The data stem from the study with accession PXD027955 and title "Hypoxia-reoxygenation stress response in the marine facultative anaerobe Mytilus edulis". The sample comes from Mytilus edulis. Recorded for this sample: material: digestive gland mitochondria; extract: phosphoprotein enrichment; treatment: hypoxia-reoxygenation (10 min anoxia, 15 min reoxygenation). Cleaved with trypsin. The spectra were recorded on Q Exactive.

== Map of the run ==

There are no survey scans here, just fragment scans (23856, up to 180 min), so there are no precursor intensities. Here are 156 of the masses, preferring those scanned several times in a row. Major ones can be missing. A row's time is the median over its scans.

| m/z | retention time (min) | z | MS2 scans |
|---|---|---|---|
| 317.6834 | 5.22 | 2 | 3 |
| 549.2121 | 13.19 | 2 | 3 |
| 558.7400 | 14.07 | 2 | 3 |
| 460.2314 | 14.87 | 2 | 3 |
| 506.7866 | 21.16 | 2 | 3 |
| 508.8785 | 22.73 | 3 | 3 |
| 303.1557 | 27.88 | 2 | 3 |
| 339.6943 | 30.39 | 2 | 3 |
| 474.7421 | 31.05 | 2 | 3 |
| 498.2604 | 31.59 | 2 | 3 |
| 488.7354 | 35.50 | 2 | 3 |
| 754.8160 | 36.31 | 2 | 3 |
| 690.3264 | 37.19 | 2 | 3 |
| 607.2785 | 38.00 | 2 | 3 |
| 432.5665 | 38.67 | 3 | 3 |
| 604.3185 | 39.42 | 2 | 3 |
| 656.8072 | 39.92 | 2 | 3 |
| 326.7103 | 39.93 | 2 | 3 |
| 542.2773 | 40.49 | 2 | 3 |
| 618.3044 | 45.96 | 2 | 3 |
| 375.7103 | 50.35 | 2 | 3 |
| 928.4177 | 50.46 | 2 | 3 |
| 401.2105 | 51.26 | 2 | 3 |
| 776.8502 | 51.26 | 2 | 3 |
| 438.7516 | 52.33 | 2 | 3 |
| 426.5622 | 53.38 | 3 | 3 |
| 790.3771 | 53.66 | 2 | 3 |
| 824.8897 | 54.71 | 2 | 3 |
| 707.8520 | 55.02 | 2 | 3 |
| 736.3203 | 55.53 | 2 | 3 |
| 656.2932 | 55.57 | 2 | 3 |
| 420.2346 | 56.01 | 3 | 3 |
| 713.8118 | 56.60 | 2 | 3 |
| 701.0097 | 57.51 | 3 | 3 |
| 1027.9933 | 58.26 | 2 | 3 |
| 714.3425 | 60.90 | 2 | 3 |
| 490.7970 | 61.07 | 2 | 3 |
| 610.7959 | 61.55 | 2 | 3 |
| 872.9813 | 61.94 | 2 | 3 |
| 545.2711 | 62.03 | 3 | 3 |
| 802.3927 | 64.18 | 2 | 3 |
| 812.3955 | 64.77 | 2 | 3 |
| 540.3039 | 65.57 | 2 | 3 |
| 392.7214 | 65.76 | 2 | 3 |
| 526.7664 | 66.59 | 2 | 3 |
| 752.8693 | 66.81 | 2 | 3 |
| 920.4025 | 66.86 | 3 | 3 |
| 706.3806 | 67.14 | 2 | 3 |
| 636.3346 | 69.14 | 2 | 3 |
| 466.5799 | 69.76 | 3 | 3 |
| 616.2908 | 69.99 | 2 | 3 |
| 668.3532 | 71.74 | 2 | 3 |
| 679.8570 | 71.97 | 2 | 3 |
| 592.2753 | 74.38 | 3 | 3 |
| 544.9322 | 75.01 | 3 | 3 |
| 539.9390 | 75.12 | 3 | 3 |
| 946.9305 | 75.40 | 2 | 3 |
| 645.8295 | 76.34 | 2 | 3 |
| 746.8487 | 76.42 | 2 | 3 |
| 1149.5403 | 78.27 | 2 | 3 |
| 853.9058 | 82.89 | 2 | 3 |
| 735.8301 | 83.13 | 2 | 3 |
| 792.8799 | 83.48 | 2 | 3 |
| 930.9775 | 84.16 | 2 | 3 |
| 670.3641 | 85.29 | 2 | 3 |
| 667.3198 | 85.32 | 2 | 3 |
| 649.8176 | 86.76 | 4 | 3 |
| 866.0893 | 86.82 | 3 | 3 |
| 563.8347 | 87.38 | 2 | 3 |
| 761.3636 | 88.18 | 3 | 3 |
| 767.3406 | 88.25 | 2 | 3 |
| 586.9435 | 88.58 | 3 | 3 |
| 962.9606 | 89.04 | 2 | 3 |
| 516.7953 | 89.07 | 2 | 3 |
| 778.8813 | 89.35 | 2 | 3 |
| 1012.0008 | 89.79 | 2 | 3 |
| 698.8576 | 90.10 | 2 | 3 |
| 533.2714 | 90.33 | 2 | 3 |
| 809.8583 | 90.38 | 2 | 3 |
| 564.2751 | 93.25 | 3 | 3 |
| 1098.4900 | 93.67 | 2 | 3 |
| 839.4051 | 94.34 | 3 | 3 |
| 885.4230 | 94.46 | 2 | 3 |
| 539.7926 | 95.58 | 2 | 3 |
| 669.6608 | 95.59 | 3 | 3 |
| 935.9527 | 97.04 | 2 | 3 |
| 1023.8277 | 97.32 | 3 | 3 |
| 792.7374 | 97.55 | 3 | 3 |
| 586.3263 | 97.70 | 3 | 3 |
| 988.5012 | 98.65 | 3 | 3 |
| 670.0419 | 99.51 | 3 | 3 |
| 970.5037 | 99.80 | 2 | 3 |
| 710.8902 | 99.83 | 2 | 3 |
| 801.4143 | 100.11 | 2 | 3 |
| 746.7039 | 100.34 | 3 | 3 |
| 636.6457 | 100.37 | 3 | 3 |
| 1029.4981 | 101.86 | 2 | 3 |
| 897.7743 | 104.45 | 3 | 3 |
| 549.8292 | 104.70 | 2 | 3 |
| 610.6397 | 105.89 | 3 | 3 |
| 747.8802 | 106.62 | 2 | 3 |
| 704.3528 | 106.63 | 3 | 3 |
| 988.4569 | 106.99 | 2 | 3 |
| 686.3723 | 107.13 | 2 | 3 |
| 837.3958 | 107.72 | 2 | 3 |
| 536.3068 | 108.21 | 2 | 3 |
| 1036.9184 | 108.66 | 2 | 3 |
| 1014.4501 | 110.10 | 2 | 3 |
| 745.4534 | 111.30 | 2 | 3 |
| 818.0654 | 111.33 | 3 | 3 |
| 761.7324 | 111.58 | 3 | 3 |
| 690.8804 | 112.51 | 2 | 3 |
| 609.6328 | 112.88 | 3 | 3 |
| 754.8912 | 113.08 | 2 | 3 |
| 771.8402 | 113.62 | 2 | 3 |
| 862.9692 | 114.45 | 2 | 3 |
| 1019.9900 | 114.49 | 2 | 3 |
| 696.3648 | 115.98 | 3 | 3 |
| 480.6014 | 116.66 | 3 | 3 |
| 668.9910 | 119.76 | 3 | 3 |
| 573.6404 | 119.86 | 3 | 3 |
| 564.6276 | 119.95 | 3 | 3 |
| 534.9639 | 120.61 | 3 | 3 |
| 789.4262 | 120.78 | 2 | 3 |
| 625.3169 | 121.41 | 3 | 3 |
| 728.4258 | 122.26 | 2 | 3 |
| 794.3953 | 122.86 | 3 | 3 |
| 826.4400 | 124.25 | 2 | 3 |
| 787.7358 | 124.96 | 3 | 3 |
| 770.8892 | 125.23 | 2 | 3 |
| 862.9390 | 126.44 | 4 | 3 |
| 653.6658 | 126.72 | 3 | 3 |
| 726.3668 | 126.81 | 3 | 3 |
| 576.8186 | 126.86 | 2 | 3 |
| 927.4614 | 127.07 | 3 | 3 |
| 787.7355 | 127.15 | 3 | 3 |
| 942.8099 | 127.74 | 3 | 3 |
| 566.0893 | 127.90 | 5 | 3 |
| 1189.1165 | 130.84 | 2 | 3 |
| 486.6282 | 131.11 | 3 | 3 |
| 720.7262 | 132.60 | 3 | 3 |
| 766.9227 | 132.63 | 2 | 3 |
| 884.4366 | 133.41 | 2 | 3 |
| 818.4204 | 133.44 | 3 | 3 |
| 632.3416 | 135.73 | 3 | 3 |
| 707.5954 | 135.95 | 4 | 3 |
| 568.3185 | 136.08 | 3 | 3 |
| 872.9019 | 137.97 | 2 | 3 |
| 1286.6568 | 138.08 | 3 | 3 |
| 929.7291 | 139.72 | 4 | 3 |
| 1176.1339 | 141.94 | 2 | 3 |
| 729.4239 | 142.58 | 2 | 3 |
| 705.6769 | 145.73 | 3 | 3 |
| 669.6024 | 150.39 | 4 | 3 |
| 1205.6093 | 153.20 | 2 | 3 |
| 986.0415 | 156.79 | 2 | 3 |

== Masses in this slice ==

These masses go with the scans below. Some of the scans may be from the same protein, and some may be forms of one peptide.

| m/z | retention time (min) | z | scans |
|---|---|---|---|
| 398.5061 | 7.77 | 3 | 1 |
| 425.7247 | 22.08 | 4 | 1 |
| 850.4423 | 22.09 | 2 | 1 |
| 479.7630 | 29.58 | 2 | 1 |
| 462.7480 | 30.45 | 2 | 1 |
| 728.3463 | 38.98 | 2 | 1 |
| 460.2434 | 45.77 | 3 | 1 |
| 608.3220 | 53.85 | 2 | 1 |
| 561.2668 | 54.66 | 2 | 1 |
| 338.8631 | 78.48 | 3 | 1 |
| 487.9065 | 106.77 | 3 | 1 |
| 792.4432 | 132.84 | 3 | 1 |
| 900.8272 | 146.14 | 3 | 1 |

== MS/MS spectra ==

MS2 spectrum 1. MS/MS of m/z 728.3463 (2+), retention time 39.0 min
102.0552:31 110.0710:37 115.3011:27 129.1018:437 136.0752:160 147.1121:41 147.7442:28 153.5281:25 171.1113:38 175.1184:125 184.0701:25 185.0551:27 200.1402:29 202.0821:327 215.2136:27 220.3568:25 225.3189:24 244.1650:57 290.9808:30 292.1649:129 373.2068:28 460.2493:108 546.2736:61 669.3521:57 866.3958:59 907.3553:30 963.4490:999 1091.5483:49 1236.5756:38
Assignments: 175.12: y1; 460.25: y4; 866.40: y7; 963.45: y8; 1091.55: y9; 546.27: y9²⁺; 202.08: b2; 184.07: b2-H2O; 185.06: b2-NH3; 171.11: internal AV; 292.16: internal YK; 136.08: imm(Y)
Top hit: SNYKPYQDAVDR
How sure: 0.99
Close rivals: -

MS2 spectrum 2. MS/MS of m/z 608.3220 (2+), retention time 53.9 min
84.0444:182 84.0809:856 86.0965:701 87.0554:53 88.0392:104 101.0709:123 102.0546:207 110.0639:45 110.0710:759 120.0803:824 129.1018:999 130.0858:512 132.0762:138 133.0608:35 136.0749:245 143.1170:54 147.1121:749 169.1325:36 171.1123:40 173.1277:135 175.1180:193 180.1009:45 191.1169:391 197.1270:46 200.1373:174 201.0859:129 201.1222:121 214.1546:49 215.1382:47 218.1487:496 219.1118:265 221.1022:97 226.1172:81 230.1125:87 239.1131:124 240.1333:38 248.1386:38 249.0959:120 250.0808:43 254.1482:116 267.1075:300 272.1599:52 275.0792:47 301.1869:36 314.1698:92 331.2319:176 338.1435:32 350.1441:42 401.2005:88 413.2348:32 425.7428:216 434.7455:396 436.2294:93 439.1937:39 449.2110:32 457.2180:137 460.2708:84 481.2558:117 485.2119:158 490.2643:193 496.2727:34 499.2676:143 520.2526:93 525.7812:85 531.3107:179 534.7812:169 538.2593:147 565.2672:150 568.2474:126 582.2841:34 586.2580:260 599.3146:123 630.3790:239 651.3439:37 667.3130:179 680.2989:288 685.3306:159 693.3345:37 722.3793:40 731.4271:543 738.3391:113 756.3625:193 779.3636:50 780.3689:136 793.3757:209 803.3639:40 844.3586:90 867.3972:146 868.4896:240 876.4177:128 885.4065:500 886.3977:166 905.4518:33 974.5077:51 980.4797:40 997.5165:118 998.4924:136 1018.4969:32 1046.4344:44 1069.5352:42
Assignments: 147.11: y1; 218.15: y2; 331.23: y3; 460.27: y4; 531.31: y5; 630.38: y6; 731.43: y7; 868.49: y8; 434.75: y8²⁺; 997.52: y9; 499.27: y9²⁺; 534.78: y10²⁺; 219.11: b2; 485.21: b4; 586.26: b5; 685.33: b6; 756.36: b7; 885.41: b8; 998.49: b9; 1069.54: b10; 129.10: y1-H2O; 130.09: y1-NH3; 200.14: y2-H2O; 201.12: y2-NH3; 425.74: y8-H2O²⁺; 490.26: y9-H2O²⁺; 525.78: y10-H2O²⁺; 568.25: b5-H2O; 667.31: b6-H2O; 867.40: b8-H2O; 980.48: b9-H2O; 191.12: a2; 457.22: a4; 599.31: parent-H2O²⁺; 143.12: internal VA-CO; 171.11: internal VA; 201.09: internal AE; 221.10: internal HT-H2O; 239.11: internal HT; 249.10: internal EH-H2O; 254.15: internal TVA-H2O; 267.11: internal EH; 272.16: internal TVA; 314.17: internal AEL; 338.14: internal AEH; 401.20: internal TVAE; 413.23: internal VAEL; 439.19: internal AEHT; 84.04: imm(E-H2O); 84.08: imm(K-NH3); 86.10: imm(L/I); 102.05: imm(E); 110.07: imm(H); 120.08: imm(F)
Top hit: FAEHTVAELAK
How sure: 0.99
Close rivals: -
Probable second peptide in the scan: NC[Carbamidomethyl]M[Oxidation]LDENFR [z=2] - 175.12: y1; 275.08: b2; 436.23: y3; 565.27: y4; 680.30: y5; 793.38: y6

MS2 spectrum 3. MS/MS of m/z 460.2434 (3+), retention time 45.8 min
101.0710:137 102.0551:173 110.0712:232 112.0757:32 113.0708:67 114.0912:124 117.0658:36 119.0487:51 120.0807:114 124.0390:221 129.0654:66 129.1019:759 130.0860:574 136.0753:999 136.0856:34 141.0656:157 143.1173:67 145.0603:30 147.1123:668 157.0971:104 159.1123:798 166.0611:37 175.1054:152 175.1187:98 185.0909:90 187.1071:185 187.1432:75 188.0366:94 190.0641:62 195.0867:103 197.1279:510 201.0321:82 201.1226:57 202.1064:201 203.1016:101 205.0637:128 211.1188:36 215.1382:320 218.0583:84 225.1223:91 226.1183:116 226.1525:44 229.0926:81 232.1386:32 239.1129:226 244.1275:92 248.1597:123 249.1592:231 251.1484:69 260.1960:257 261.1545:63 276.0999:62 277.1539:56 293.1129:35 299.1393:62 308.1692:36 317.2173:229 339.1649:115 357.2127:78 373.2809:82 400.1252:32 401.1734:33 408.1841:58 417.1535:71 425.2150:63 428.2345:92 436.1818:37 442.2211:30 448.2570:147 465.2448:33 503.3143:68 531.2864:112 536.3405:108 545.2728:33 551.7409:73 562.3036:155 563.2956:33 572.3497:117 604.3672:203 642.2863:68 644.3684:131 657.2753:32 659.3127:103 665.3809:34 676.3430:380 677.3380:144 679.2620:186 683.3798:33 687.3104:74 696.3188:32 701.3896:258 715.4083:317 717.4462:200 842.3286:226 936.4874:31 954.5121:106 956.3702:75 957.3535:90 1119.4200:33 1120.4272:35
Assignments: 147.11: y1; 260.20: y2; 373.28: y3; 187.14: y3²⁺; 536.34: y4; 665.38: y5; 954.51: y8; 187.11: b2; 425.22: b4; 129.10: y1-H2O; 130.09: y1-NH3; 159.11: a2; 102.06: imm(E); 110.07: imm(H); 136.08: imm(Y)
Top hit: SVTHSTTEYILK
How sure: 0.99
Close rivals: -

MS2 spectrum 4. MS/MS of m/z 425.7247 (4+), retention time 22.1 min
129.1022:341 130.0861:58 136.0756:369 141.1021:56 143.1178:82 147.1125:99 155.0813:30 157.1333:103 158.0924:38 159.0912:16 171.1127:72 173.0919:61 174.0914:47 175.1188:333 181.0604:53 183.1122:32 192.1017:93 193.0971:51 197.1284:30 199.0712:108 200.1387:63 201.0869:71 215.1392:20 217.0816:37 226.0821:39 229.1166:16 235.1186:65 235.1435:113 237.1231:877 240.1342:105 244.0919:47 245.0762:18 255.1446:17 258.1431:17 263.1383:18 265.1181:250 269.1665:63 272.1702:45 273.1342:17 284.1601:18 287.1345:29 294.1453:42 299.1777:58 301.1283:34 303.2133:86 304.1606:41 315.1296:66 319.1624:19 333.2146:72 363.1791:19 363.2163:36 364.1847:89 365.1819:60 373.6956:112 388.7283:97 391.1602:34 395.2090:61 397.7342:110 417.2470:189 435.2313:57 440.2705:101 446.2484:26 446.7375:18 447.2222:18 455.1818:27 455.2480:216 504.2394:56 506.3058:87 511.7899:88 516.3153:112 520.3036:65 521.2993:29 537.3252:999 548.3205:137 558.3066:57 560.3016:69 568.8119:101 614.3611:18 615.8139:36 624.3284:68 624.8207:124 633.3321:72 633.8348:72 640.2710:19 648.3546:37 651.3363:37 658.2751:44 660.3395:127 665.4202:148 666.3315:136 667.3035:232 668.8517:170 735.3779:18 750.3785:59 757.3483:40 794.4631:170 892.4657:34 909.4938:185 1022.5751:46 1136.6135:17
Assignments: 175.12: y1; 303.21: y2; 440.27: y3; 537.33: y4; 269.17: y4²⁺; 665.42: y5; 333.21: y5²⁺; 794.46: y6; 397.73: y6²⁺; 909.49: y7; 455.25: y7²⁺; 1022.58: y8; 511.79: y8²⁺; 1136.61: y9; 568.81: y9²⁺; 633.33: y10²⁺; 668.85: y11²⁺; 265.12: b2; 364.18: b3; 158.09: y1-NH3; 520.30: y4-NH3; 388.73: y6-H2O²⁺; 892.47: y7-NH3; 446.74: y7-NH3²⁺; 560.30: y9-NH3²⁺; 624.33: y10-H2O²⁺; 624.82: y10-NH3²⁺; 660.34: y11-NH3²⁺; 237.12: a2; 143.12: internal VA-CO; 171.11: internal VA; 173.09: internal AE-CO; 201.09: internal AE; 217.08: internal DE-CO; 226.08: internal EN-H2O; 229.12: internal LD; 235.12: internal PH; 235.14: internal YV-CO; 240.13: internal EK-H2O; 244.09: internal EN; 245.08: internal DE; 258.14: internal EK; 263.14: internal YV; 315.13: internal AEN; 363.22: internal KPH; 136.08: imm(Y); 633.83: y10²⁺ iso1
Top hit: TYVAENLDEKPHKR
How sure: 0.99
Close rivals: -

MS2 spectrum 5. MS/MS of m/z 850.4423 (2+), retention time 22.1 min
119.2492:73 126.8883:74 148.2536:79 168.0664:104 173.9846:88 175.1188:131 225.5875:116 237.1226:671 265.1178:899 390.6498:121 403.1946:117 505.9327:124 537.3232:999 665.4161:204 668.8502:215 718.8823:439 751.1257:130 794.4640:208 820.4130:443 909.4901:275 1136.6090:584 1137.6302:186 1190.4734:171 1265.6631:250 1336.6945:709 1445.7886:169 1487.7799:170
The same neutral mass as scan 4, at another charge and at about the same time. The peaks in common include scan 4's b2, y1, y4, y5, y6, y7, y9 and y11²⁺.
Assignments: 175.12: y1; 537.32: y4; 665.42: y5; 794.46: y6; 909.49: y7; 1136.61: y9; 1265.66: y10; 1336.69: y11; 668.85: y11²⁺; 265.12: b2; 237.12: a2
Top hit: TYVAENLDEKPHKR
How sure: 0.99
Close rivals: -

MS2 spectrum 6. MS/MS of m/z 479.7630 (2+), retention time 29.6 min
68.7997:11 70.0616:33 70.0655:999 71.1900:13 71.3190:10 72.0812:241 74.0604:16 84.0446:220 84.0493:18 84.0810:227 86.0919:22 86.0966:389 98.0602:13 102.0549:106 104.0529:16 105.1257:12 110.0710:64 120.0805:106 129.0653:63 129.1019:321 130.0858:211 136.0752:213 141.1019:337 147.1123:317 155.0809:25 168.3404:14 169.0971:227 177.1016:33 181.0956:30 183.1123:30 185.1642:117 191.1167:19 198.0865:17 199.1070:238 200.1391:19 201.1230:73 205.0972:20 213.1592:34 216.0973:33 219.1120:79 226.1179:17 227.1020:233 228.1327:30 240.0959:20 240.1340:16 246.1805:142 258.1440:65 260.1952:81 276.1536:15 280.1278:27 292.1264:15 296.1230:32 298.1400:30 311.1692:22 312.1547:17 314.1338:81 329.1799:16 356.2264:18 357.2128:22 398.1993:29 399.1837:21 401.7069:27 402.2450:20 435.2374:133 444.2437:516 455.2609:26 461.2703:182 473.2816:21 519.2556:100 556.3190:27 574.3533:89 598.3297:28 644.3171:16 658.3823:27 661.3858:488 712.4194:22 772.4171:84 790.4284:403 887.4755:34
Assignments: 147.11: y1; 246.18: y2; 461.27: y4; 574.35: y5; 661.39: y6; 790.43: y7; 887.48: y8; 444.24: y8²⁺; 169.10: b2; 298.14: b3; 129.10: y1-H2O; 130.09: y1-NH3; 356.23: y3-H2O; 357.21: y3-NH3; 772.42: y7-H2O; 435.24: y8-H2O²⁺; 280.13: b3-H2O; 141.10: a2; 183.11: internal SL-H2O; 198.09: internal SQ-H2O; 199.11: internal PE-CO; 200.14: internal QV-CO; 201.12: internal SL; 216.10: internal SQ; 227.10: internal PE; 228.13: internal QV; 296.12: internal PES-H2O; 311.17: internal LSQ-H2O; 314.13: internal PES; 329.18: internal LSQ; 70.07: imm(P); 72.08: imm(V); 84.04: imm(E-H2O); 84.08: imm(K-NH3); 86.10: imm(L/I); 102.05: imm(E)
Top hit: APESLSQVK
How sure: 0.99
Close rivals: -

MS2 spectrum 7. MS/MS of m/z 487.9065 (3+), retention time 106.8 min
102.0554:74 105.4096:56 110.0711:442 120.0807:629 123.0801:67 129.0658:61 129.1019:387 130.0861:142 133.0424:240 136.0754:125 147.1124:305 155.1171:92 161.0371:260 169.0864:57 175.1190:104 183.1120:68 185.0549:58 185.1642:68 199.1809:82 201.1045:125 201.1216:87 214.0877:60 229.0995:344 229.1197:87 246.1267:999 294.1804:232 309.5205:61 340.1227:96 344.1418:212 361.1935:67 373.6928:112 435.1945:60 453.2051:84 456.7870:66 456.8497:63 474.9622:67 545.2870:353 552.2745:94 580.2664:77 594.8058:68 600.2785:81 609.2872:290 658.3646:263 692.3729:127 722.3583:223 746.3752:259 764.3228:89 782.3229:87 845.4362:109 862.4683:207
Assignments: 147.11: y1; 294.18: y2; 746.38: y6; 373.69: y6²⁺; 845.44: y7; 594.81: y10²⁺; 129.10: y1-H2O; 130.09: y1-NH3; 133.04: a1; 246.13: a2; 340.12: internal HSD; 344.14: internal IDD; 453.21: internal HSDL; 110.07: imm(H); 120.08: imm(F)
Top hit: C[Carbamidomethyl]IDDLVHSDLFK
How sure: 0.90
Close rivals: -

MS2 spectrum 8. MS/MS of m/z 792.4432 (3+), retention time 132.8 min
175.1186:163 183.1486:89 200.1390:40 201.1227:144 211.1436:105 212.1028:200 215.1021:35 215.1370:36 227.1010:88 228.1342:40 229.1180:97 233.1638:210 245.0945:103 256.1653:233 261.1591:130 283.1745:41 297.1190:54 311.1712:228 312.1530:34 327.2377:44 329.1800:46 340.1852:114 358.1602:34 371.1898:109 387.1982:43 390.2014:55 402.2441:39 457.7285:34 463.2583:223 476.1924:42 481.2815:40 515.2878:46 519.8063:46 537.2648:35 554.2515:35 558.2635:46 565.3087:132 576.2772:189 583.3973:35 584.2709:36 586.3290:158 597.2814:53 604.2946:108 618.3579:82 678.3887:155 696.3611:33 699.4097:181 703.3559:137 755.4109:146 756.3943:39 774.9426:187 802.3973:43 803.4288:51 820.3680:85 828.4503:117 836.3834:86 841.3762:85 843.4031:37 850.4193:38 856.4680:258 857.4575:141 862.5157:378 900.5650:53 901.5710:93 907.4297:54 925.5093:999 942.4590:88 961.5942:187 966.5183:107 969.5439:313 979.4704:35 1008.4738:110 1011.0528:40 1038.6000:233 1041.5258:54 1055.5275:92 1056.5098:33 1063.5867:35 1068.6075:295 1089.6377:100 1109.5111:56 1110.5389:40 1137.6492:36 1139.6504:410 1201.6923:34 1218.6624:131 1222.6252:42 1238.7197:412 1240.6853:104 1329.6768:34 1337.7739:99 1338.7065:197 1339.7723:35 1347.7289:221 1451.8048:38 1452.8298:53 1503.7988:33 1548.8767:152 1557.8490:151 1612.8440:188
Assignments: 175.12: y1; 618.36: y6; 755.41: y7; 856.47: y8; 969.54: y9; 1068.61: y10; 1139.65: y11; 1238.72: y12; 1337.77: y13; 1451.80: y14; 1548.88: y15; 774.94: y15²⁺; 256.17: b3; 311.17: internal PNV; 358.16: internal DIE; 371.19: internal GVVD
Top hit: VGVVDIENPNVVAVLTHATSIAR isolated at M+1
How sure: 0.98
Close rivals: -

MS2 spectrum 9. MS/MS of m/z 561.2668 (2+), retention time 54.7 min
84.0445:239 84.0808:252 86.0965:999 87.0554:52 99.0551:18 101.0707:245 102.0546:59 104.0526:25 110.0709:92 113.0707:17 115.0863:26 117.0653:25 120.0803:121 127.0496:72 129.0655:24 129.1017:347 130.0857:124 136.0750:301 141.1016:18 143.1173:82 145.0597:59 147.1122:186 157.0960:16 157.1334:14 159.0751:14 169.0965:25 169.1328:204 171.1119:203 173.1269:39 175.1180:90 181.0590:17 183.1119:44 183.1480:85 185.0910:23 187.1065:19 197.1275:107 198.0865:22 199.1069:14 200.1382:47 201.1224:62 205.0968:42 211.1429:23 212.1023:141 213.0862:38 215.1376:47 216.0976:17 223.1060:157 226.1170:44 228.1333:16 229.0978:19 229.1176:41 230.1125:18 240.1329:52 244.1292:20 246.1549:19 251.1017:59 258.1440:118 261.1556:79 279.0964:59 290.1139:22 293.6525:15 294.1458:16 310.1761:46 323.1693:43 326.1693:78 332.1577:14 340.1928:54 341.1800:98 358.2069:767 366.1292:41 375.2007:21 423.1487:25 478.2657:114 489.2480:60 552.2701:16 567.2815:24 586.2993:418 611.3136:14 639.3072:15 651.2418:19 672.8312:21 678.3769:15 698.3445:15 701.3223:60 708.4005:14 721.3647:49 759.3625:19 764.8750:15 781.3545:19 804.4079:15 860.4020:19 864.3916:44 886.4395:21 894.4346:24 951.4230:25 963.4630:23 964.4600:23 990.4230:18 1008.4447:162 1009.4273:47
Assignments: 147.11: y1; 261.16: y2; 358.21: y3; 489.25: y4; 586.30: y5; 293.65: y5²⁺; 701.32: y6; 864.39: y7; 951.42: y8; 1008.44: y9; 171.11: b2; 258.14: b3; 129.10: y1-H2O; 130.09: y1-NH3; 244.13: y2-NH3; 341.18: y3-NH3; 990.42: y9-H2O; 240.13: b3-H2O; 143.12: a2; 117.07: internal GS-CO; 127.05: internal GS-H2O; 145.06: internal GS; 185.09: internal DP-CO; 212.10: internal PN; 213.09: internal DP; 223.11: internal SY-CO; 229.10: internal PM; 251.10: internal SY; 279.10: internal YD; 366.13: internal SYD; 423.15: internal GSYD; 84.08: imm(K-NH3); 86.10: imm(L/I); 87.06: imm(N); 104.05: imm(M); 136.08: imm(Y)
Top hit: LGSYDPMPNK
How sure: 0.99
Close rivals: -

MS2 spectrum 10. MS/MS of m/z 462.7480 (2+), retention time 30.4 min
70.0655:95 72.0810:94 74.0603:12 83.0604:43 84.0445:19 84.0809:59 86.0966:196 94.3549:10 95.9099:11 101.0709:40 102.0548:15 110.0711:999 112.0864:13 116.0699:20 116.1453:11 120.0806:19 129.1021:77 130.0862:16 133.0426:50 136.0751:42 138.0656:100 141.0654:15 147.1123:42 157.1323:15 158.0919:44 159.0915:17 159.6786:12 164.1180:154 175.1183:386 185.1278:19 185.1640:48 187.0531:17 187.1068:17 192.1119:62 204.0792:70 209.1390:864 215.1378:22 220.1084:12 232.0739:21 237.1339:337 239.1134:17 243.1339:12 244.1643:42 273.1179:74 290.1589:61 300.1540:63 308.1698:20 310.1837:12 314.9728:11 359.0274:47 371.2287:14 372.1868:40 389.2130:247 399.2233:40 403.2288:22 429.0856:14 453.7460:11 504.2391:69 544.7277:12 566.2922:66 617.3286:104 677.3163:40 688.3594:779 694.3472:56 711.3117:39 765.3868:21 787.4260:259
Assignments: 175.12: y1; 389.21: y3; 504.24: y4; 617.33: y5; 688.36: y6; 787.43: y7; 237.13: b2; 308.17: b3; 158.09: y1-NH3; 273.12: y2-NH3; 372.19: y3-NH3; 290.16: b3-H2O; 209.14: a2; 453.75: parent-H2O²⁺; 157.13: internal AL-CO; 185.13: internal AL; 300.15: internal ALD; 399.22: internal VALD; 72.08: imm(V); 86.10: imm(L/I); 110.07: imm(H); 112.09: imm(R-NH3)
Top hit: HVALDVDR
How sure: 0.99
Close rivals: -

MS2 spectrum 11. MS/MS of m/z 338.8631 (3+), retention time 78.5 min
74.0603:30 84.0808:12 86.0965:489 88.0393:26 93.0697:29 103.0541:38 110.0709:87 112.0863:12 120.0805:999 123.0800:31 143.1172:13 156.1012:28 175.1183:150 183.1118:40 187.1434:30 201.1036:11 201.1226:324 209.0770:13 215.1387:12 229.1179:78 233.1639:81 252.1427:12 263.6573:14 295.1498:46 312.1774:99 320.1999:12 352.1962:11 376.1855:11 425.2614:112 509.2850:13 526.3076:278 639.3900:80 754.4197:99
Assignments: 175.12: y1; 312.18: y2; 425.26: y3; 526.31: y4; 263.66: y4²⁺; 639.39: y5; 320.20: y5²⁺; 754.42: y6; 252.14: y6³⁺; 376.19: b3; 295.15: y2-NH3; 509.29: y4-NH3; 233.16: a2; 187.14: internal IT-CO; 201.12: internal LD-CO; 215.14: internal IT; 229.12: internal LD; 352.20: internal TLH; 74.06: imm(T); 86.10: imm(L/I); 88.04: imm(D); 110.07: imm(H); 112.09: imm(R-NH3); 120.08: imm(F)
Top hit: FLDITLHR
How sure: 0.99
Close rivals: -

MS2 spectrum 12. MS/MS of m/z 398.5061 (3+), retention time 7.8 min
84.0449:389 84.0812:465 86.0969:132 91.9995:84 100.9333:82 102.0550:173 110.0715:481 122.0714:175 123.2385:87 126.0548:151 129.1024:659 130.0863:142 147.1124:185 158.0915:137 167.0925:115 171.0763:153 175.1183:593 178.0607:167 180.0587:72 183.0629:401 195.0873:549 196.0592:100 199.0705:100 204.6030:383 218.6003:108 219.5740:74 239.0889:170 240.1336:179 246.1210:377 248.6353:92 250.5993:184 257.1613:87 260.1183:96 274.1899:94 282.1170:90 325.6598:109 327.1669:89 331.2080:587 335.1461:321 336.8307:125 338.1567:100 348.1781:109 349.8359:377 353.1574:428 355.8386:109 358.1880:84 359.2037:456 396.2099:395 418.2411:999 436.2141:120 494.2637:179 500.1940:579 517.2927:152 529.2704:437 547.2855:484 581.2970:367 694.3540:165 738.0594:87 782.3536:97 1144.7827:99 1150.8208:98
Assignments: 175.12: y1; 274.19: y2; 331.21: y3; 418.24: y4; 547.29: y5; 195.09: b2; 282.12: b3; 353.16: b4; 500.19: b5; 250.60: b5²⁺; 158.09: y1-NH3; 257.16: y2-NH3; 529.27: y5-H2O; 335.15: b4-H2O; 167.09: a2; 84.04: imm(E-H2O); 102.06: imm(E); 110.07: imm(H)
Top hit: GHSAM[Oxidation]M[Oxidation]ESGVR
How sure: 0.99
Close rivals: -

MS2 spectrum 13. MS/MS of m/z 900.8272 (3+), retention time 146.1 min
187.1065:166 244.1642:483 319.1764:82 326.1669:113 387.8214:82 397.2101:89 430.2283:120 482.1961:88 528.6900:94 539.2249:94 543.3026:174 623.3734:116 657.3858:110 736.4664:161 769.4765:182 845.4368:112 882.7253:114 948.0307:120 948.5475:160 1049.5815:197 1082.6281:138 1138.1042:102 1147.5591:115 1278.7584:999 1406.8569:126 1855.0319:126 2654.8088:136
Assignments: 244.16: y2; 430.23: y4; 769.48: y7; 1082.63: y10; 1278.76: y12; 1406.86: y13; 187.11: b2; 326.17: internal PVE; 623.37: internal PVEAIL
Top hit: VSVGNFSDNLNFKPVEAILLIGEPK
How sure: 0.90
Close rivals: -

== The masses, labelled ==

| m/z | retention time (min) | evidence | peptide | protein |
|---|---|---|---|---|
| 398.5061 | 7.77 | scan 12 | GHSAM[Oxidation]M[Oxidation]ESGVR | DOCK1 (A0A8S3Q3G7) |
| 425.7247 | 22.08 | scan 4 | TYVAENLDEKPHKR | ARRB (A0A8S3SSM3) |
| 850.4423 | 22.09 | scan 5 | TYVAENLDEKPHKR | ARRB (A0A8S3SSM3) |
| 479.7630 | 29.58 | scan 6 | APESLSQVK | Haloacid dehalogenase-like hydrolase domain-containing 5 (A0A8S3VKH6) |
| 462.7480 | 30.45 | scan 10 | HVALDVDR | Small ribosomal subunit protein bS16m (A0A8S3TDY9) |
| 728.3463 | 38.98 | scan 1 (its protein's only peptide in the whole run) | SNYKPYQDAVDR | Beta-galactosidase (A0A8S3SJ92) (rests on one peptide) |
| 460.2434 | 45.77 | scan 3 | SVTHSTTEYILK | MACPF domain-containing protein (A0A8S3TI81) |
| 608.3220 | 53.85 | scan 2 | FAEHTVAELAK | Haloacid dehalogenase-like hydrolase domain-containing 5 (A0A8S3VKH6) |
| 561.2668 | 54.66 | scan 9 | LGSYDPMPNK | Small ribosomal subunit protein bS16m (A0A8S3TDY9) |
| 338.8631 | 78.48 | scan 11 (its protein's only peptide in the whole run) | FLDITLHR | CTP synthase (glutamine hydrolyzing) (A0A8S3UW11) (rests on one peptide) |
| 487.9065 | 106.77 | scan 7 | C[Carbamidomethyl]IDDLVHSDLFK | DOCK1 (A0A8S3Q3G7) |
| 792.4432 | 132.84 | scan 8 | VGVVDIENPNVVAVLTHATSIAR isolated at M+1 | MACPF domain-containing protein (A0A8S3TI81) |
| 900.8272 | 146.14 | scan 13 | VSVGNFSDNLNFKPVEAILLIGEPK | Haloacid dehalogenase-like hydrolase domain-containing 5 (A0A8S3VKH6) |

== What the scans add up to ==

- Scans 2, 6 and 13: 3 peptides of Haloacid dehalogenase-like hydrolase domain-containing 5 (MEDL_65606, A0A8S3VKH6). These scans cover residues 169-193, 215-223 and 282-292 of its 429 residues.
- Scans 3 and 8: 2 peptides of MACPF domain-containing protein (MEDL_41642, A0A8S3TI81). These scans cover residues 124-135 and 219-241 of its 917 residues.
- Scans 7 and 12: 2 peptides of DOCK1 (MEDL_5151, A0A8S3Q3G7). These scans cover residues 198-209 and 523-533 of its 1163 residues.
- Scans 9 and 10: 2 peptides of Small ribosomal subunit protein bS16m (MEDL_42595, A0A8S3TDY9). These scans cover residues 91-100 and 105-112 of its 908 residues.